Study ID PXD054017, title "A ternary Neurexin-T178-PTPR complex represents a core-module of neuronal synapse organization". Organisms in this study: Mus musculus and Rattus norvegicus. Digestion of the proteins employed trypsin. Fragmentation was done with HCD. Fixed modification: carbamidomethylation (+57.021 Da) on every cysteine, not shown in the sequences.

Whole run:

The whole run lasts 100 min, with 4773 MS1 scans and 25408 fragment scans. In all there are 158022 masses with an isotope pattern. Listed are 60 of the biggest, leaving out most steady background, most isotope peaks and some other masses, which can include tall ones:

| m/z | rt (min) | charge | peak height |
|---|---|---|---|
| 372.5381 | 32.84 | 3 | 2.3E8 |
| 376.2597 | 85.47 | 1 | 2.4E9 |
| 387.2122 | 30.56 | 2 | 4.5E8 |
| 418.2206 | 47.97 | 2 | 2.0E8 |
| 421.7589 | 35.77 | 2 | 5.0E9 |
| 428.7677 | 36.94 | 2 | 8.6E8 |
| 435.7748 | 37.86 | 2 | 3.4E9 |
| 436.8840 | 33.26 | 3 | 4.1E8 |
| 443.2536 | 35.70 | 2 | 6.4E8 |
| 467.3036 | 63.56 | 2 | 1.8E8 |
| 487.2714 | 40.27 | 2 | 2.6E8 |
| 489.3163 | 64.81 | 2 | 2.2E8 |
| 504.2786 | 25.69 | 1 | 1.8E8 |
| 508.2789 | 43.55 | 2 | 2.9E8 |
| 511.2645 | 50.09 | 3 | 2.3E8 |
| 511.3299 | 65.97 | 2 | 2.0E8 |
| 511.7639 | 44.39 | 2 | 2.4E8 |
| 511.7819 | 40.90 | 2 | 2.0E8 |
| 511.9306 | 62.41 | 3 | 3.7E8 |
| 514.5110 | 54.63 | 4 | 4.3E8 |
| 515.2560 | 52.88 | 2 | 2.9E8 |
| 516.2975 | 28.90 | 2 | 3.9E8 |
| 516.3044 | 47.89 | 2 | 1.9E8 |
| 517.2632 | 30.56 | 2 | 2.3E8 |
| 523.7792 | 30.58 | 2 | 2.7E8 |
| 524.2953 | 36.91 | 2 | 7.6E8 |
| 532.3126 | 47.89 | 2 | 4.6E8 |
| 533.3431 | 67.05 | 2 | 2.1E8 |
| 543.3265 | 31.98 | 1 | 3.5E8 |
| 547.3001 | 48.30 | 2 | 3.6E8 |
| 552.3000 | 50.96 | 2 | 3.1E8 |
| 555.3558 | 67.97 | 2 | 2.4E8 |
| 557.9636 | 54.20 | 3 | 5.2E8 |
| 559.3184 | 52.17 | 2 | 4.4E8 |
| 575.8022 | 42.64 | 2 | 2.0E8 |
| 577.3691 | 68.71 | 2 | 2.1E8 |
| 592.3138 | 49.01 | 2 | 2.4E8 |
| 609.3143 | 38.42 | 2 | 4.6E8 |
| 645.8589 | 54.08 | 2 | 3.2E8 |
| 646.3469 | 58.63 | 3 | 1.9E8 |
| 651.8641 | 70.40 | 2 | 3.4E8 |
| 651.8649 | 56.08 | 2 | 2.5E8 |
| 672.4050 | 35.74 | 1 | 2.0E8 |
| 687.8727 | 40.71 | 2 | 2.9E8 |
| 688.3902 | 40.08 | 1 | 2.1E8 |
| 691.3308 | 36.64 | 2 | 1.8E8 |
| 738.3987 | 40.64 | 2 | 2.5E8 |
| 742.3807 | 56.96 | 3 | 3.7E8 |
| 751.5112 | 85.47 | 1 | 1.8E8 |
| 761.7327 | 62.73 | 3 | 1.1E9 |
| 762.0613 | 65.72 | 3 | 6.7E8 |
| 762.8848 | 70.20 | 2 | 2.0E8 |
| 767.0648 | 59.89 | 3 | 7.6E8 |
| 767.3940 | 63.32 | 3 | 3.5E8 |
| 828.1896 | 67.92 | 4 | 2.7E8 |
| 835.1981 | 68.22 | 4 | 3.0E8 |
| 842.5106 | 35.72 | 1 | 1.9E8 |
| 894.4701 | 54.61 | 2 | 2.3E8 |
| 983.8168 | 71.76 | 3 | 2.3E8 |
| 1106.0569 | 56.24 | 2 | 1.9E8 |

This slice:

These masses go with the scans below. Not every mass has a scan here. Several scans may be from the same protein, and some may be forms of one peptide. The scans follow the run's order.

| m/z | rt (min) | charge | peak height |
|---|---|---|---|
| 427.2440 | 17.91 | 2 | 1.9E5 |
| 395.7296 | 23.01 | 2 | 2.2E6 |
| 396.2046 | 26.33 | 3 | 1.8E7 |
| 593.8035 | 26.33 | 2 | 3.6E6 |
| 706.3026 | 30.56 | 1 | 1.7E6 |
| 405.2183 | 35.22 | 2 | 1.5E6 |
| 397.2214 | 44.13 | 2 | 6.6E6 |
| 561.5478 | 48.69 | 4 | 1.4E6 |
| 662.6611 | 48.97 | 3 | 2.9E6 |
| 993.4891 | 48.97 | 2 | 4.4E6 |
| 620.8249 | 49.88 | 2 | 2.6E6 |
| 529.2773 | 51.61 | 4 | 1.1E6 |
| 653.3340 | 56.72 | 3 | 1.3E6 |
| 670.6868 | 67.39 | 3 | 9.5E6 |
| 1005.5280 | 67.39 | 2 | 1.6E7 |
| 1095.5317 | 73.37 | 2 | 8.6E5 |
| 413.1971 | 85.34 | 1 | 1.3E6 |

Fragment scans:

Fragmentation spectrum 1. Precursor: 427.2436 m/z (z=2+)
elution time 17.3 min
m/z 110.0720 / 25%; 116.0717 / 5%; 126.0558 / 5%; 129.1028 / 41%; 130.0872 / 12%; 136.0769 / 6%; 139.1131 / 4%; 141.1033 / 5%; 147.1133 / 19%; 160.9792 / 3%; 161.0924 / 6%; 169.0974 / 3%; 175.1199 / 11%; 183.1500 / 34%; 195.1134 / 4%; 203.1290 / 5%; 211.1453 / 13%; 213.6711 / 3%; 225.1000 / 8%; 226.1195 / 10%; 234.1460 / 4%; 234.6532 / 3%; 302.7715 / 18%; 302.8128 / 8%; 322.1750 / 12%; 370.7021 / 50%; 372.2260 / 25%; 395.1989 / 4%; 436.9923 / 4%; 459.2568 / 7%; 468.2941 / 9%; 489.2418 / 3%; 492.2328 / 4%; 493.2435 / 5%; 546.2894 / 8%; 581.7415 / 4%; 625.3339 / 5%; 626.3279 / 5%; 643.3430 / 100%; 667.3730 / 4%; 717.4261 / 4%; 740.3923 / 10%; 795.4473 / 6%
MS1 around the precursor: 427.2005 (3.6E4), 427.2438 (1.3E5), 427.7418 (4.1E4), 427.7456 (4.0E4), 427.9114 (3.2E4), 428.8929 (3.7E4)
Leading candidate: LPPSSPQK - 99%
From: SRC kinase signaling inhibitor 1 (Srcin1, Q9QXY2, Rattus norvegicus)
Labelled peaks: 643.3430 is y6, 370.7021 is y7^2, 129.1028 is y1-18, 183.1500 is a2, 372.2260 is y3, 147.1133 is y1, 211.1453 is b2, 322.1750 is y6^2, 130.0872 is y1-17, 740.3923 is y7, 226.1195 is internal PQ, 546.2894 is y5, 459.2568 is y4, 625.3339 is y6-18, 195.1134 is internal PP

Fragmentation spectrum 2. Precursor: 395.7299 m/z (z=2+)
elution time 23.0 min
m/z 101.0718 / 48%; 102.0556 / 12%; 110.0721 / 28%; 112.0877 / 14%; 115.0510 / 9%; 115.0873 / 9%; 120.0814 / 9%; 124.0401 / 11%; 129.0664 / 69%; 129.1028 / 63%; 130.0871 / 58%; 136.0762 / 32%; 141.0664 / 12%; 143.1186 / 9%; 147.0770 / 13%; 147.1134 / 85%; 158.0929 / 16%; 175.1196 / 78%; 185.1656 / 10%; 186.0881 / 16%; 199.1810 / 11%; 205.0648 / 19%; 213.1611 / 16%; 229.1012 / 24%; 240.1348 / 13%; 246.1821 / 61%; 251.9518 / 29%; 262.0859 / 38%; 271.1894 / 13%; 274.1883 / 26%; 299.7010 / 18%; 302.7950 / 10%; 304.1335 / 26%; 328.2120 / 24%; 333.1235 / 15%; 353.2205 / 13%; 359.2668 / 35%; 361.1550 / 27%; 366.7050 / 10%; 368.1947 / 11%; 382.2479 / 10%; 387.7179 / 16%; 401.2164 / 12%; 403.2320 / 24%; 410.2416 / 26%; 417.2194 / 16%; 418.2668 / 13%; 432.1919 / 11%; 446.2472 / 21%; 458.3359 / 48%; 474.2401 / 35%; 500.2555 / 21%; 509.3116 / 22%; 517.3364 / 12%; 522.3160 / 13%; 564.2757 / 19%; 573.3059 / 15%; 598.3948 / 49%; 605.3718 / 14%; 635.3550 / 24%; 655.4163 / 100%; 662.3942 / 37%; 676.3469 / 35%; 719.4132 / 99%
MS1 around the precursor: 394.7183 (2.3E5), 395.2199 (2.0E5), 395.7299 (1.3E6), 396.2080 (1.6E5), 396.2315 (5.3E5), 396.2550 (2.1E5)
Leading candidate: AGGM[+15.9949]VLVK - 99%
From: SRC kinase signaling inhibitor 1 (Srcin1, Q9QXY2, Rattus norvegicus)
Labelled peaks: 655.4163 is y7-64, 719.4132 is y7, 147.1134 is y1, 129.0664 is b2, 129.1028 is y1-18, 246.1821 is y2, 130.0871 is y1-17, 598.3948 is y6-64, 101.0718 is a2, 458.3359 is y4, 262.0859 is internal GGM[+15.9949], 662.3942 is y6, 359.2668 is y3, 361.1550 is internal GGM[+15.9949]V, 304.1335 is internal GM[+15.9949]V, 417.2194 is internal GM[+15.9949]VL, 186.0881 is b3, 158.0929 is a3, 333.1235 is b4, 605.3718 is y5, 368.1947 is b5-64, 432.1919 is b5

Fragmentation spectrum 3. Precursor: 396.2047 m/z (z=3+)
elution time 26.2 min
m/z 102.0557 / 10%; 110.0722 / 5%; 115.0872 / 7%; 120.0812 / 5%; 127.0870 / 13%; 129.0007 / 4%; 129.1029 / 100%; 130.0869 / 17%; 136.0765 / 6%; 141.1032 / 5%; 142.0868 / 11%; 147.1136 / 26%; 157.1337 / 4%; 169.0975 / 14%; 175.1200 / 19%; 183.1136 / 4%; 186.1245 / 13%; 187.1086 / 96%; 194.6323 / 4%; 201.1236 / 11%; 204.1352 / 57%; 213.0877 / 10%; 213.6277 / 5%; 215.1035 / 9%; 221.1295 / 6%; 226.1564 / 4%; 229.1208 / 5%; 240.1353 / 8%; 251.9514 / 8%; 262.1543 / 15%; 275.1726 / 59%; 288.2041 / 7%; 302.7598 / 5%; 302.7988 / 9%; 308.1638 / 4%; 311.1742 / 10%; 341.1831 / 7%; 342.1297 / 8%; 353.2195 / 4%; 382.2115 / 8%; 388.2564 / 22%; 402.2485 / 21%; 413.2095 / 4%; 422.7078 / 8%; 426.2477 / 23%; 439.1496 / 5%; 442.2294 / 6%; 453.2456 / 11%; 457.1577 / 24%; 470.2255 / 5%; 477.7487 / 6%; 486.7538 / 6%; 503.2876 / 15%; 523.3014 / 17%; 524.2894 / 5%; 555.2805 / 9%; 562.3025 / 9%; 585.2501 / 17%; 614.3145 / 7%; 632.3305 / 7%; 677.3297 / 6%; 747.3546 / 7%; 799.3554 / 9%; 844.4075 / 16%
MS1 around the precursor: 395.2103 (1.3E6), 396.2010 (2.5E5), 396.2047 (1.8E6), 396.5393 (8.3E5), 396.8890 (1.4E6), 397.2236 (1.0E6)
Leading candidate: DVKPDEDLAGK - 99%
From: SRC kinase signaling inhibitor 1 (Srcin1, Q9QXY2, Rattus norvegicus)
Labelled peaks: 129.1029 is y1-18, 187.1086 is a2, 275.1726 is y3, 204.1352 is y2, 147.1136 is y1, 457.1577 is internal PDED, 388.2564 is y4, 130.0869 is y1-17, 844.4075 is y8, 503.2876 is y5, 186.1245 is y2-18, 201.1236 is internal DL-28, 102.0557 is E immonium, 213.0877 is internal PD, 799.3554 is b7, 555.2805 is b5, 215.1035 is b2, 422.7078 is y8^2, 342.1297 is internal PDE, 341.1831 is internal KPD, 632.3305 is y6, 747.3546 is y7, 614.3145 is y6-18, 486.7538 is y9^2, 477.7487 is y9-18^2, 470.2255 is internal KPDE, 229.1208 is internal DL, 194.6323 is y4^2, 226.1564 is internal KP
Further peaks fit a co-eluting peptide: AAPAAAAAAPPGPR [z=3] - 175.1200 is y1, 240.1353 is b3, 311.1742 is b4, 382.2115 is b5, 426.2477 is y4, 453.2456 is b6, 523.3014 is y5

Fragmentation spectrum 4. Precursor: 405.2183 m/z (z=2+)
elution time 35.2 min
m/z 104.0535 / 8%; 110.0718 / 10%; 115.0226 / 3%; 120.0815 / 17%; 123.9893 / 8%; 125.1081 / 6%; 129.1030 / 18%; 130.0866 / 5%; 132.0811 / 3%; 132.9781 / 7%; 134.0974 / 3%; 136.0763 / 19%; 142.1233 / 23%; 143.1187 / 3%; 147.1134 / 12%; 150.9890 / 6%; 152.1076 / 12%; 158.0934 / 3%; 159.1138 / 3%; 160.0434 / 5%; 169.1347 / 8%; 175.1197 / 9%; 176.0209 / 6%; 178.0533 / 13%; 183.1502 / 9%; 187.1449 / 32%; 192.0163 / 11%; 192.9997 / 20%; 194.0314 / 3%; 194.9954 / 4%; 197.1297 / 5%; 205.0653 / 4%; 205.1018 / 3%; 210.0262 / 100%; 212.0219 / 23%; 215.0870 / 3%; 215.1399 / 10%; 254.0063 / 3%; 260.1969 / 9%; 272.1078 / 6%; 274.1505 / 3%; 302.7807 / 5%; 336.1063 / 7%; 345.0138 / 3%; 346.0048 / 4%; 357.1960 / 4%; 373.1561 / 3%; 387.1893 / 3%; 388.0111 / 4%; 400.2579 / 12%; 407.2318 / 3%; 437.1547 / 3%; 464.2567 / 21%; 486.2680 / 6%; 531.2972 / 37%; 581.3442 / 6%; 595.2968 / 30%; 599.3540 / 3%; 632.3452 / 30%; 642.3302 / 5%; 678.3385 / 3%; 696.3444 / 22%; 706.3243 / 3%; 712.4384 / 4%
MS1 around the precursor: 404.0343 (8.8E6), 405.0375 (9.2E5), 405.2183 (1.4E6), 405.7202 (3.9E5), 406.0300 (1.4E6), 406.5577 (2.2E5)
Leading candidate: LTMGM[+15.9949]LK - 99%
From: SRC kinase signaling inhibitor 1 (Srcin1, Q9QXY2, Rattus norvegicus)
Labelled peaks: 531.2972 is y5-64, 187.1449 is a2, 632.3452 is y6-64, 595.2968 is y5, 696.3444 is y6, 464.2567 is y4, 129.1030 is y1-18, 400.2579 is y4-64, 147.1134 is y1, 215.1399 is b2, 260.1969 is y2, 104.0535 is M immonium, 336.1063 is internal MGM[+15.9949], 130.0866 is y1-17, 197.1297 is b2-18, 407.2318 is y3, 437.1547 is internal TMGM[+15.9949], 678.3385 is y6-18

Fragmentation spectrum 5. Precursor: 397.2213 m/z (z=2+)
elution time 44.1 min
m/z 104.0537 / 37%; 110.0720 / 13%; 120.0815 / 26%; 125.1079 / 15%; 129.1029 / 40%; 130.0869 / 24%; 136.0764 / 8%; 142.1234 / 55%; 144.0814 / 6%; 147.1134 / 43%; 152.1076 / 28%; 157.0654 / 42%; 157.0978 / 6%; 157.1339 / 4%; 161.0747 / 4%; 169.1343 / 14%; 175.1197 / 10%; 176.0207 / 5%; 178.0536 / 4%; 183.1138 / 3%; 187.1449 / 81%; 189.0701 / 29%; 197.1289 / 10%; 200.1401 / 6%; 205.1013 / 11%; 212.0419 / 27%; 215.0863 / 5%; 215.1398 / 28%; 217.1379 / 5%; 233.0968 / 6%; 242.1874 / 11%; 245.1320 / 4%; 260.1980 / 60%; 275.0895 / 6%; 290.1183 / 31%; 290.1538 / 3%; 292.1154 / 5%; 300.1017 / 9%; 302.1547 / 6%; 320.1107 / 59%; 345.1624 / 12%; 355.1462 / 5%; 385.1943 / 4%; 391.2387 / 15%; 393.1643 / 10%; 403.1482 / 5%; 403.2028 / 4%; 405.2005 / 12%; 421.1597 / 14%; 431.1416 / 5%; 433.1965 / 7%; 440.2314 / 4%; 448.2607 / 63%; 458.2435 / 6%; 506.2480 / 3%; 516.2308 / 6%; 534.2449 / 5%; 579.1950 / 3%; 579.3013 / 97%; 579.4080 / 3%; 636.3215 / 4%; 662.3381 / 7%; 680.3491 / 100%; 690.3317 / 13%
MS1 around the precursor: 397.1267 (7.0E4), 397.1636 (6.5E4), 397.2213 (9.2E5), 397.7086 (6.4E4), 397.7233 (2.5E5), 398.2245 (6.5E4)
Relative to scan 4, the neutral mass is about 15.99 Da lighter. The peaks in common include that scan's b2, y1 and y2. Moved by the same mass: that scan's y3 to 391.2387, y4 to 448.2607, y5 to 579.3013, y6 to 680.3491.
Leading candidate: LTMGMLK - 99%
From: SRC kinase signaling inhibitor 1 (Srcin1, Q9QXY2, Rattus norvegicus)
Labelled peaks: 680.3491 is y6, 579.3013 is y5, 187.1449 is a2, 448.2607 is y4, 260.1980 is y2, 320.1107 is internal MGM, 147.1134 is y1, 129.1029 is y1-18, 104.0537 is M immonium, 290.1183 is internal TMG, 189.0701 is internal MG, 215.1398 is b2, 130.0869 is y1-17, 391.2387 is y3, 421.1597 is internal TMGM, 242.1874 is y2-18, 205.1013 is internal TM-28, 197.1289 is b2-18, 433.1965 is internal MGML, 662.3381 is y6-18, 302.1547 is internal GML, 233.0968 is internal TM, 516.2308 is b5-18, 534.2449 is b5, 217.1379 is internal ML-28, 215.0863 is internal TM-18, 245.1320 is internal ML, 403.2028 is b4, 161.0747 is internal MG-28, 385.1943 is b4-18, 290.1538 is y5^2, 506.2480 is a5

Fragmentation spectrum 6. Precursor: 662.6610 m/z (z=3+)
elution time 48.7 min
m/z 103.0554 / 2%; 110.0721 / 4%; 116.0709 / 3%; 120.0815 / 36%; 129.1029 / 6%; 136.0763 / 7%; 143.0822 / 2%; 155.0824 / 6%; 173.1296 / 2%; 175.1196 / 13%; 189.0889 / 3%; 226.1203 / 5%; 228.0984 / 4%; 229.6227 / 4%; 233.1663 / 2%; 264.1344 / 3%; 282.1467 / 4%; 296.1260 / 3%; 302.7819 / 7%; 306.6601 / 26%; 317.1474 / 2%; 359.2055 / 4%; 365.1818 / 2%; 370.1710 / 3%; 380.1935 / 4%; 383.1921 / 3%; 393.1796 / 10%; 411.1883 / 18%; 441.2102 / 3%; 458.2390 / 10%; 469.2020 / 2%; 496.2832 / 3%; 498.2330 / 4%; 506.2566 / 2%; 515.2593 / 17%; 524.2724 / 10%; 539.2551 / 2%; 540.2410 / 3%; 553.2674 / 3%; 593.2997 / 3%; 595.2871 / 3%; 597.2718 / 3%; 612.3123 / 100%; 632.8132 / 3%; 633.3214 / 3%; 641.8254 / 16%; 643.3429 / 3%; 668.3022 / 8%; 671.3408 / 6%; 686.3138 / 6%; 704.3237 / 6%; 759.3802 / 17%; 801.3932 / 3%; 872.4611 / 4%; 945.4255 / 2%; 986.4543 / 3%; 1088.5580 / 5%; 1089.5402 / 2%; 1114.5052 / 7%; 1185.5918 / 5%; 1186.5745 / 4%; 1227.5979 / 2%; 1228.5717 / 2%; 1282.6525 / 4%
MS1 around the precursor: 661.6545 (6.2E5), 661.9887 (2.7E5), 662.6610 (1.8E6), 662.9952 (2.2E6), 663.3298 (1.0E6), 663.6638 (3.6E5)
Leading candidate: STGASTAGAPPSELFPGPGER - 99%
From: SRC kinase signaling inhibitor 1 (Srcin1, Q9QXY2, Rattus norvegicus)
Labelled peaks: 612.3123 is y6, 120.0815 is F immonium, 306.6601 is y6^2, 411.1883 is internal PPSE, 515.2593 is y5, 759.3802 is y7, 641.8254 is y12^2, 175.1196 is y1, 524.2724 is internal PPSEL, 458.2390 is y4, 1114.5052 is b13, 686.3138 is b9-18, 671.3408 is internal PPSELF, 155.0824 is internal PG, 704.3237 is b9, 1185.5918 is y11, 226.1203 is internal GAP, 872.4611 is y8, 498.2330 is y5-17, 229.6227 is y4^2, 380.1935 is y7^2, 282.1467 is internal PPS, 228.0984 is b3-18, 1282.6525 is y12, 633.3214 is y12-17^2, 189.0889 is b2, 595.2871 is y6-17, 264.1344 is internal PPS-18, 593.2997 is y11^2, 632.8132 is y12-18^2, 441.2102 is y4-17, 1227.5979 is b14, 317.1474 is b4

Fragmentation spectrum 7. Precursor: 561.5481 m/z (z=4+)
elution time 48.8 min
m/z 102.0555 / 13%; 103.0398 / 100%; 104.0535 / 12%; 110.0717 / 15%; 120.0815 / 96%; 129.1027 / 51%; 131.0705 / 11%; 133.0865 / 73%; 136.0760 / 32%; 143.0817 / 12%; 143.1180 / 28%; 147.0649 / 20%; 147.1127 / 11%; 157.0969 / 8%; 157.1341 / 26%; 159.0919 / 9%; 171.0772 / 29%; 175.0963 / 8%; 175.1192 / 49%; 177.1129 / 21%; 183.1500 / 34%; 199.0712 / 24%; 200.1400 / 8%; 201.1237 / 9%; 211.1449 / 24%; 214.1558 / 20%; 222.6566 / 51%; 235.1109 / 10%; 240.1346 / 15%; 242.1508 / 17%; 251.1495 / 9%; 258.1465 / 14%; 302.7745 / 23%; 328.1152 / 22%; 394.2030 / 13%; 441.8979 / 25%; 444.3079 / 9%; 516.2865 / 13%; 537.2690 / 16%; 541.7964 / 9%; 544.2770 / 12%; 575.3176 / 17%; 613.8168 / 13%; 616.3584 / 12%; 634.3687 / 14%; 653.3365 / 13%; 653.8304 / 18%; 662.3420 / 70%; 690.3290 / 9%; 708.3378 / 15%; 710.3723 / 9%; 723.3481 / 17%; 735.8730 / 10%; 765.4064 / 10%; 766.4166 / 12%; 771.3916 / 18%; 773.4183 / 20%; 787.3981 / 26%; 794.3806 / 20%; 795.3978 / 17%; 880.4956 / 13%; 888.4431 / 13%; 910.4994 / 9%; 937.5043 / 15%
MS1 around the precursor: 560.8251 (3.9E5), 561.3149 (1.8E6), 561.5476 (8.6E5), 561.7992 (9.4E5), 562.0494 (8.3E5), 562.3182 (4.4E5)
Leading candidate: KEPLYAAFPGSHLTN[+0.9840]GDLRR - 95%
From: SRC kinase signaling inhibitor 1 (Srcin1, Q9QXY2, Rattus norvegicus)
Labelled peaks: 120.0815 is F immonium, 662.3420 is y12^2, 222.6566 is y3^2, 175.1192 is y1, 136.0760 is Y immonium, 441.8979 is y12^3, 773.4183 is b7, 771.3916 is y14^2, 653.8304 is y12-17^2, 240.1346 is b2-18, 110.0717 is H immonium, 258.1465 is b2, 653.3365 is y12-18^2, 516.2865 is internal PLYAA, 888.4431 is y16^2, 102.0555 is E immonium, 613.8168 is y11^2, 616.3584 is y5, 735.8730 is y13^2, 444.3079 is y3, 541.7964 is y9^2

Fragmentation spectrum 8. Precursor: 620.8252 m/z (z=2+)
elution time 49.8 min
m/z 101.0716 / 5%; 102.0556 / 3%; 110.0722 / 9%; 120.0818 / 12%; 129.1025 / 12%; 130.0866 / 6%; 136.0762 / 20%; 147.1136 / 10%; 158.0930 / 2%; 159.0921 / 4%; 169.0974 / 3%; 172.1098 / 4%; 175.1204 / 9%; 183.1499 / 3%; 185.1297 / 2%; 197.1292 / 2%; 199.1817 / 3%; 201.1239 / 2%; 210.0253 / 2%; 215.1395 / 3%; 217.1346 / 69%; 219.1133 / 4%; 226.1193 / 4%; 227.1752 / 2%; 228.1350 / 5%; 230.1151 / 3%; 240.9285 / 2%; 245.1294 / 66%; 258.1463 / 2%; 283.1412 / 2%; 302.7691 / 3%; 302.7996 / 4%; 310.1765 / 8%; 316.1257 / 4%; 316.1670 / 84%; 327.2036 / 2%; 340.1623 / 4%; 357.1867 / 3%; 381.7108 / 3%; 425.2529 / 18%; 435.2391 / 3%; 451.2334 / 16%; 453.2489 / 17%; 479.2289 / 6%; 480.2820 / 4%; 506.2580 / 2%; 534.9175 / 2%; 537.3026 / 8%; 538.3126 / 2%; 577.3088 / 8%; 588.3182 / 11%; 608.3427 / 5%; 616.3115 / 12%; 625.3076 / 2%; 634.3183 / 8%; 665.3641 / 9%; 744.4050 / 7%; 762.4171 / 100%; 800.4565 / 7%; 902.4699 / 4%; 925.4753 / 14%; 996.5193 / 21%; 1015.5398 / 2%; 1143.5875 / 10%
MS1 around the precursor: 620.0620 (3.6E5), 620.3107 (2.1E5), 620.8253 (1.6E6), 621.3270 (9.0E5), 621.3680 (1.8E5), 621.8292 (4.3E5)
Leading candidate: PFAYPGAGGLYK - 99%
From: SRC kinase signaling inhibitor 1 (Srcin1, Q9QXY2, Rattus norvegicus)
Labelled peaks: 762.4171 is y8, 316.1670 is b3, 217.1346 is a2, 245.1294 is b2, 996.5193 is y10, 136.0762 is Y immonium, 453.2489 is internal PGAGGL, 451.2334 is a4, 925.4753 is y9, 129.1025 is y1-18, 120.0818 is F immonium, 1143.5875 is y11, 147.1136 is y1, 665.3641 is y7, 537.3026 is y5, 310.1765 is y2, 130.0866 is y1-17, 479.2289 is b4, 608.3427 is y6, 228.1350 is internal GGL, 219.1133 is internal FA, 226.1193 is internal PGA, 480.2820 is y4, 340.1623 is internal PGAGG, 381.7108 is y8^2, 283.1412 is internal PGAG

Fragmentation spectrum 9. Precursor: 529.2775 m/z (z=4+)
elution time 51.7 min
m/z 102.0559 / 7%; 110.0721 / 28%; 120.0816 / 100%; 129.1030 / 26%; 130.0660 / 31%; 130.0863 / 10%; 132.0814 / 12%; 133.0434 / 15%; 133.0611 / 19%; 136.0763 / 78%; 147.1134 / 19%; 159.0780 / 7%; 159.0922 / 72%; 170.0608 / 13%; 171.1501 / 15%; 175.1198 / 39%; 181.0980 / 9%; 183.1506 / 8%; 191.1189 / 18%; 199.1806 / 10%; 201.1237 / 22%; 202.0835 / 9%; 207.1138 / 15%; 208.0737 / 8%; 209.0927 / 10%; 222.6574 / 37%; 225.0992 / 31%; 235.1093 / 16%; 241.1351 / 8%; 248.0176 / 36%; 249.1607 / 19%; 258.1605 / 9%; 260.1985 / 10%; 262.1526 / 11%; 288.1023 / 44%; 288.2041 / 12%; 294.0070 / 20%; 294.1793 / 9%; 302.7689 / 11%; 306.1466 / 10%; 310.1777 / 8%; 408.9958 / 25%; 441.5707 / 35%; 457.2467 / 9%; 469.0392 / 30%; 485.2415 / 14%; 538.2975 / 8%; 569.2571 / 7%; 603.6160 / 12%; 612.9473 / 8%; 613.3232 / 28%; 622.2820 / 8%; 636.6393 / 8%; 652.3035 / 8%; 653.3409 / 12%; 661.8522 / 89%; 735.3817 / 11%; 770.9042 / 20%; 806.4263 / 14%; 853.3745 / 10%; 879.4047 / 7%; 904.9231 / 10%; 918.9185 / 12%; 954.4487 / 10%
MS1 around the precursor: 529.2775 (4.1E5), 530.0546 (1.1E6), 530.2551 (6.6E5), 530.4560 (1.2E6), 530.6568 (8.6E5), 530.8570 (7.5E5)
Leading candidate: EPLYAAFPGSHLTNGDLRR - 90%
From: SRC kinase signaling inhibitor 1 (Srcin1, Q9QXY2, Rattus norvegicus)
Labelled peaks: 120.0816 is F immonium, 661.8522 is y12^2, 136.0763 is Y immonium, 175.1198 is y1, 222.6574 is y3^2, 441.5707 is y12^3, 225.0992 is internal SH, 613.3232 is y11^2, 110.0721 is H immonium, 770.9042 is y14^2, 235.1093 is internal YA, 207.1138 is internal YA-28, 485.2415 is b4-18, 806.4263 is y15^2, 653.3409 is y12-17^2, 735.3817 is y13^2, 209.0927 is b2-18, 306.1466 is internal YAA, 102.0559 is a1

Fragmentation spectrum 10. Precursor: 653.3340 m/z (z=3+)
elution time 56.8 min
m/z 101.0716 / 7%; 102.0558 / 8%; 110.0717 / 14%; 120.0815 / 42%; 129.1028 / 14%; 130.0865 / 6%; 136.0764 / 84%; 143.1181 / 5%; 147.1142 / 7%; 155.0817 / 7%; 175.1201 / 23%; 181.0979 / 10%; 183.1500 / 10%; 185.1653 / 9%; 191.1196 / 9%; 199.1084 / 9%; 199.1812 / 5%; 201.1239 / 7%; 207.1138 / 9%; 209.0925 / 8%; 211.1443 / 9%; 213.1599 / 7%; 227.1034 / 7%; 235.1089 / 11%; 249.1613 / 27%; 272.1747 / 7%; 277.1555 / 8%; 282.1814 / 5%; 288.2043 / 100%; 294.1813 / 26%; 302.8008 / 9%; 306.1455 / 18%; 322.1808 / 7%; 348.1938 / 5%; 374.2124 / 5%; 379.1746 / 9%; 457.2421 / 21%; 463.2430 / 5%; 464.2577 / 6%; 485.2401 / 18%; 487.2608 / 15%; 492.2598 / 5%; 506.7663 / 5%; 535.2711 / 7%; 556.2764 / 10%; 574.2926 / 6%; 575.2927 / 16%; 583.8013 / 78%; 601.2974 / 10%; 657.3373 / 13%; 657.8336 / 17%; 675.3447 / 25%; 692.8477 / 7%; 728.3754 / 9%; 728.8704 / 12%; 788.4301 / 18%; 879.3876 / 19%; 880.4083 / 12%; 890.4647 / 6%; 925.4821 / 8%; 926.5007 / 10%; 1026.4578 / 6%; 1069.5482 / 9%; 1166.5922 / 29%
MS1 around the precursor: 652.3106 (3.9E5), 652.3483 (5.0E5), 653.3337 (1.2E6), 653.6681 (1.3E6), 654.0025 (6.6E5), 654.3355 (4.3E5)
Compared with scan 9, this peptide measures about 156.10 Da lighter. Recurring here: scan 9's y1. Moved by the same mass, divided by the ion's charge: scan 9's y11^2 to 535.2711 (y10^2 here), y12^2 to 583.8013 (y11^2 here), y13^2 to 657.3373 (y12^2 here), y15^2 to 728.3754 (y14^2 here).
Leading candidate: EPLYAAFPGSHLTNGDLR - 99%
From: SRC kinase signaling inhibitor 1 (Srcin1, Q9QXY2, Rattus norvegicus)
Labelled peaks: 288.2043 is y2, 136.0764 is Y immonium, 583.8013 is y11^2, 120.0815 is F immonium, 1166.5922 is y11, 249.1613 is internal LY-28, 675.3447 is y6, 175.1201 is y1, 306.1455 is internal YAA, 788.4301 is y7, 485.2401 is b4-18, 657.8336 is y12^2+i, 575.2927 is y11-17^2, 110.0717 is H immonium, 657.3373 is y12^2, 728.8704 is y14^2+i, 235.1089 is internal YA, 556.2764 is b5-18, 183.1500 is internal PL-28, 211.1443 is internal PL, 728.3754 is y14^2, 1069.5482 is y10, 379.1746 is internal PGSH, 199.1084 is a2, 207.1138 is internal YA-28, 209.0925 is b2-18, 925.4821 is y8, 102.0558 is a1, 277.1555 is internal LY, 322.1808 is b3-18, 692.8477 is b13^2, 535.2711 is y10^2, 227.1034 is b2, 155.0817 is internal PG, 574.2926 is b5, 506.7663 is y9^2, 492.2598 is internal PGSHL, 463.2430 is y8^2, 348.1938 is internal LYA

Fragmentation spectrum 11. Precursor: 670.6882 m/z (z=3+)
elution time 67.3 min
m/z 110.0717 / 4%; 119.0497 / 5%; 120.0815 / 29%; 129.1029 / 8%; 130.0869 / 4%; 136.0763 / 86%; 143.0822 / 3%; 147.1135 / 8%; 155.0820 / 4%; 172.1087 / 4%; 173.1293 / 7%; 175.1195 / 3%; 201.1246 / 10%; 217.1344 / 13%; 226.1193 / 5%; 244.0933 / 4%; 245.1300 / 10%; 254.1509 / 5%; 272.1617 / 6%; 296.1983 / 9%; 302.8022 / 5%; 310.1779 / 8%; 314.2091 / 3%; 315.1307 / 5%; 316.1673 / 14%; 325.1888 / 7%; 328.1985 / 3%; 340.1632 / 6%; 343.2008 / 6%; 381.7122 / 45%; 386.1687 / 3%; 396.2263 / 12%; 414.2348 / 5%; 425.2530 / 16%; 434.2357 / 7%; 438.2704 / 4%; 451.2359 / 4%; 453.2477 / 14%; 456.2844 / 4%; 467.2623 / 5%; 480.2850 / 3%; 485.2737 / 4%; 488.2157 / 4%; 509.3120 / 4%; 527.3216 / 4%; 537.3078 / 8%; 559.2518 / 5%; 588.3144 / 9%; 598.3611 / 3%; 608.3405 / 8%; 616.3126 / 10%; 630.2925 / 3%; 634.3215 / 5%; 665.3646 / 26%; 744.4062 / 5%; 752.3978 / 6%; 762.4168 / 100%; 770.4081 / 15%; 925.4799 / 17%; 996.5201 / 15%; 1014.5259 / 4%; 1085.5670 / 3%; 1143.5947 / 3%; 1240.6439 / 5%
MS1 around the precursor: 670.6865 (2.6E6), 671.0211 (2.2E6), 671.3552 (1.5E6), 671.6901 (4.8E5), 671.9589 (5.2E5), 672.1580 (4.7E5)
Against scan 8, this peptide measures about 769.41 Da heavier. The peaks in common include scan 8's y5, y6, y7, y8, y8^2, y9, y10 and y11. Moved by the same mass: scan 8's b2 to 1014.5259 (b11 here), b3 to 1085.5670 (b12 here).
Leading candidate: LSLAAAAGDPFAYPGAGGLYK - 99%
From: SRC kinase signaling inhibitor 1 (Srcin1, Q9QXY2, Rattus norvegicus)
Labelled peaks: 762.4168 is y8, 136.0763 is Y immonium, 381.7122 is y8^2, 120.0815 is F immonium, 665.3646 is y7, 925.4799 is y9, 996.5201 is y10, 770.4081 is b9, 453.2477 is internal PGAGGL, 316.1673 is internal PFA, 217.1344 is internal PF-28, 245.1300 is internal PF, 201.1246 is b2, 296.1983 is b3-18, 310.1779 is y2, 147.1135 is y1, 129.1029 is y1-18, 537.3078 is y5, 608.3405 is y6, 173.1293 is a2, 343.2008 is internal SLAA, 272.1617 is internal SLA, 752.3978 is b9-18, 340.1632 is internal PGAGG, 315.1307 is internal AAGD, 226.1193 is internal PGA, 254.1509 is internal SLA-18, 1240.6439 is y12, 155.0820 is internal PG, 438.2704 is b5-18, 456.2844 is b5, 130.0869 is y1-17, 1014.5259 is b11, 244.0933 is internal AGD, 527.3216 is b6, 509.3120 is b6-18, 1085.5670 is b12, 143.0822 is internal AA, 598.3611 is b7, 314.2091 is b3, 480.2850 is y4, 1143.5947 is y11

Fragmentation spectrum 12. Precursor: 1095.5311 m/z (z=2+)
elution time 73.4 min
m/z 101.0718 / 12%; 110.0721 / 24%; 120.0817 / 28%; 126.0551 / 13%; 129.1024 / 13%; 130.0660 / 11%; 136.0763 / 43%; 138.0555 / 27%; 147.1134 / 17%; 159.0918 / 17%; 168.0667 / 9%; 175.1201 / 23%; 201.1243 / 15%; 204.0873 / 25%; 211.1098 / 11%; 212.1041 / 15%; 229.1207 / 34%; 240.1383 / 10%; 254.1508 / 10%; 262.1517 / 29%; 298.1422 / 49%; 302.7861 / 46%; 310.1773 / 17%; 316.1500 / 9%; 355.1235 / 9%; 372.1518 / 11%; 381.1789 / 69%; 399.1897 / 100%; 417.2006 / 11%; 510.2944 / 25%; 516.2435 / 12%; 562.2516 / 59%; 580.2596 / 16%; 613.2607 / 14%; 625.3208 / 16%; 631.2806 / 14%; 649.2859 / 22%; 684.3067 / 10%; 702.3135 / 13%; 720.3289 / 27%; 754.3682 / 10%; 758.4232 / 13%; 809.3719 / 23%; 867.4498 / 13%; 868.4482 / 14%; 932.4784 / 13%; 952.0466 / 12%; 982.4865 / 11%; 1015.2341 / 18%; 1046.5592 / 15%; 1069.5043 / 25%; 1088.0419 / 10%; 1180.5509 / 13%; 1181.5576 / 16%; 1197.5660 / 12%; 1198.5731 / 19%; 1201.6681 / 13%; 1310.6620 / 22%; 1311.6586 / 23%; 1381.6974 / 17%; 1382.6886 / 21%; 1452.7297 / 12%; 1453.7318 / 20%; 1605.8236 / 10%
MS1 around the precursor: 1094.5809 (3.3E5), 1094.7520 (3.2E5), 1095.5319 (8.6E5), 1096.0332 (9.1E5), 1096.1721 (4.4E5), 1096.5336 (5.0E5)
Leading candidate: [+27.9949]-SLSTYSAAALQSDLEDSLYK - 90%
From: SRC kinase signaling inhibitor 1 (Srcin1, Q9QXY2, Rattus norvegicus)
Labelled peaks: 399.1897 is b4-18, 562.2516 is b5-18, 298.1422 is b3-18, 136.0763 is Y immonium, 229.1207 is b2, 720.3289 is b7-18, 1069.5043 is y9, 510.2944 is y4, 1311.6586 is y11+i, 809.3719 is b8, 649.2859 is b6-18, 1310.6620 is y11, 1453.7318 is y13+i, 310.1773 is y2, 147.1134 is y1, 1381.6974 is y12, 580.2596 is b5, 1181.5576 is y10-17+i, 625.3208 is y5, 201.1243 is a2, 868.4482 is y7+i, 1180.5509 is y10-17, 129.1024 is y1-18, 867.4498 is y7, 1452.7297 is y13, 1197.5660 is y10, 101.0718 is Q immonium, 417.2006 is b4, 982.4865 is y8, 211.1098 is b2-18, 754.3682 is y6, 316.1500 is b3

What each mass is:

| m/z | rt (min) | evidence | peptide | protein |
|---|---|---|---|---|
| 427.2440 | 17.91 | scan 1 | LPPSSPQK | Srcin1 |
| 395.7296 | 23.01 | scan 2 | AGGM[+15.9949]VLVK | Srcin1 |
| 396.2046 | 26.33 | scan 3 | DVKPDEDLAGK | Srcin1 |
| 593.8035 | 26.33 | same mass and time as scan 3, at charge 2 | DVKPDEDLAGK | Srcin1 |
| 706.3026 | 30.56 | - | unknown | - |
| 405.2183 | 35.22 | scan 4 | LTMGM[+15.9949]LK | Srcin1 |
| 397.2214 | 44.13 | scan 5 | LTMGMLK | Srcin1 |
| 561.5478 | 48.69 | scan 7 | KEPLYAAFPGSHLTN[+0.9840]GDLRR | Srcin1 |
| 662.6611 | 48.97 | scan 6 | STGASTAGAPPSELFPGPGER | Srcin1 |
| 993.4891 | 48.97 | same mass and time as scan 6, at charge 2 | STGASTAGAPPSELFPGPGER | Srcin1 |
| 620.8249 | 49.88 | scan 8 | PFAYPGAGGLYK | Srcin1 |
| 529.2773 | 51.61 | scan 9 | EPLYAAFPGSHLTNGDLRR | Srcin1 |
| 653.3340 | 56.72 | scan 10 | EPLYAAFPGSHLTNGDLR | Srcin1 |
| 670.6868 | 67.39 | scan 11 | LSLAAAAGDPFAYPGAGGLYK | Srcin1 |
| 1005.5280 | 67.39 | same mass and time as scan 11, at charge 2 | LSLAAAAGDPFAYPGAGGLYK | Srcin1 |
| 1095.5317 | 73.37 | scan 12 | [+27.9949]-SLSTYSAAALQSDLEDSLYK | Srcin1 |
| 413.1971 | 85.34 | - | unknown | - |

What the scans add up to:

- Scans 1, 2, 3, 4, 5, 6, 7, 8, 9, 10, 11 and 12: 11 peptides of SRC kinase signaling inhibitor 1 (Srcin1, Q9QXY2, Rattus norvegicus). These scans cover residues 253-259, 295-314, 408-426, 443-463, 469-488, 504-511 and 563-583 of its 1197 residues.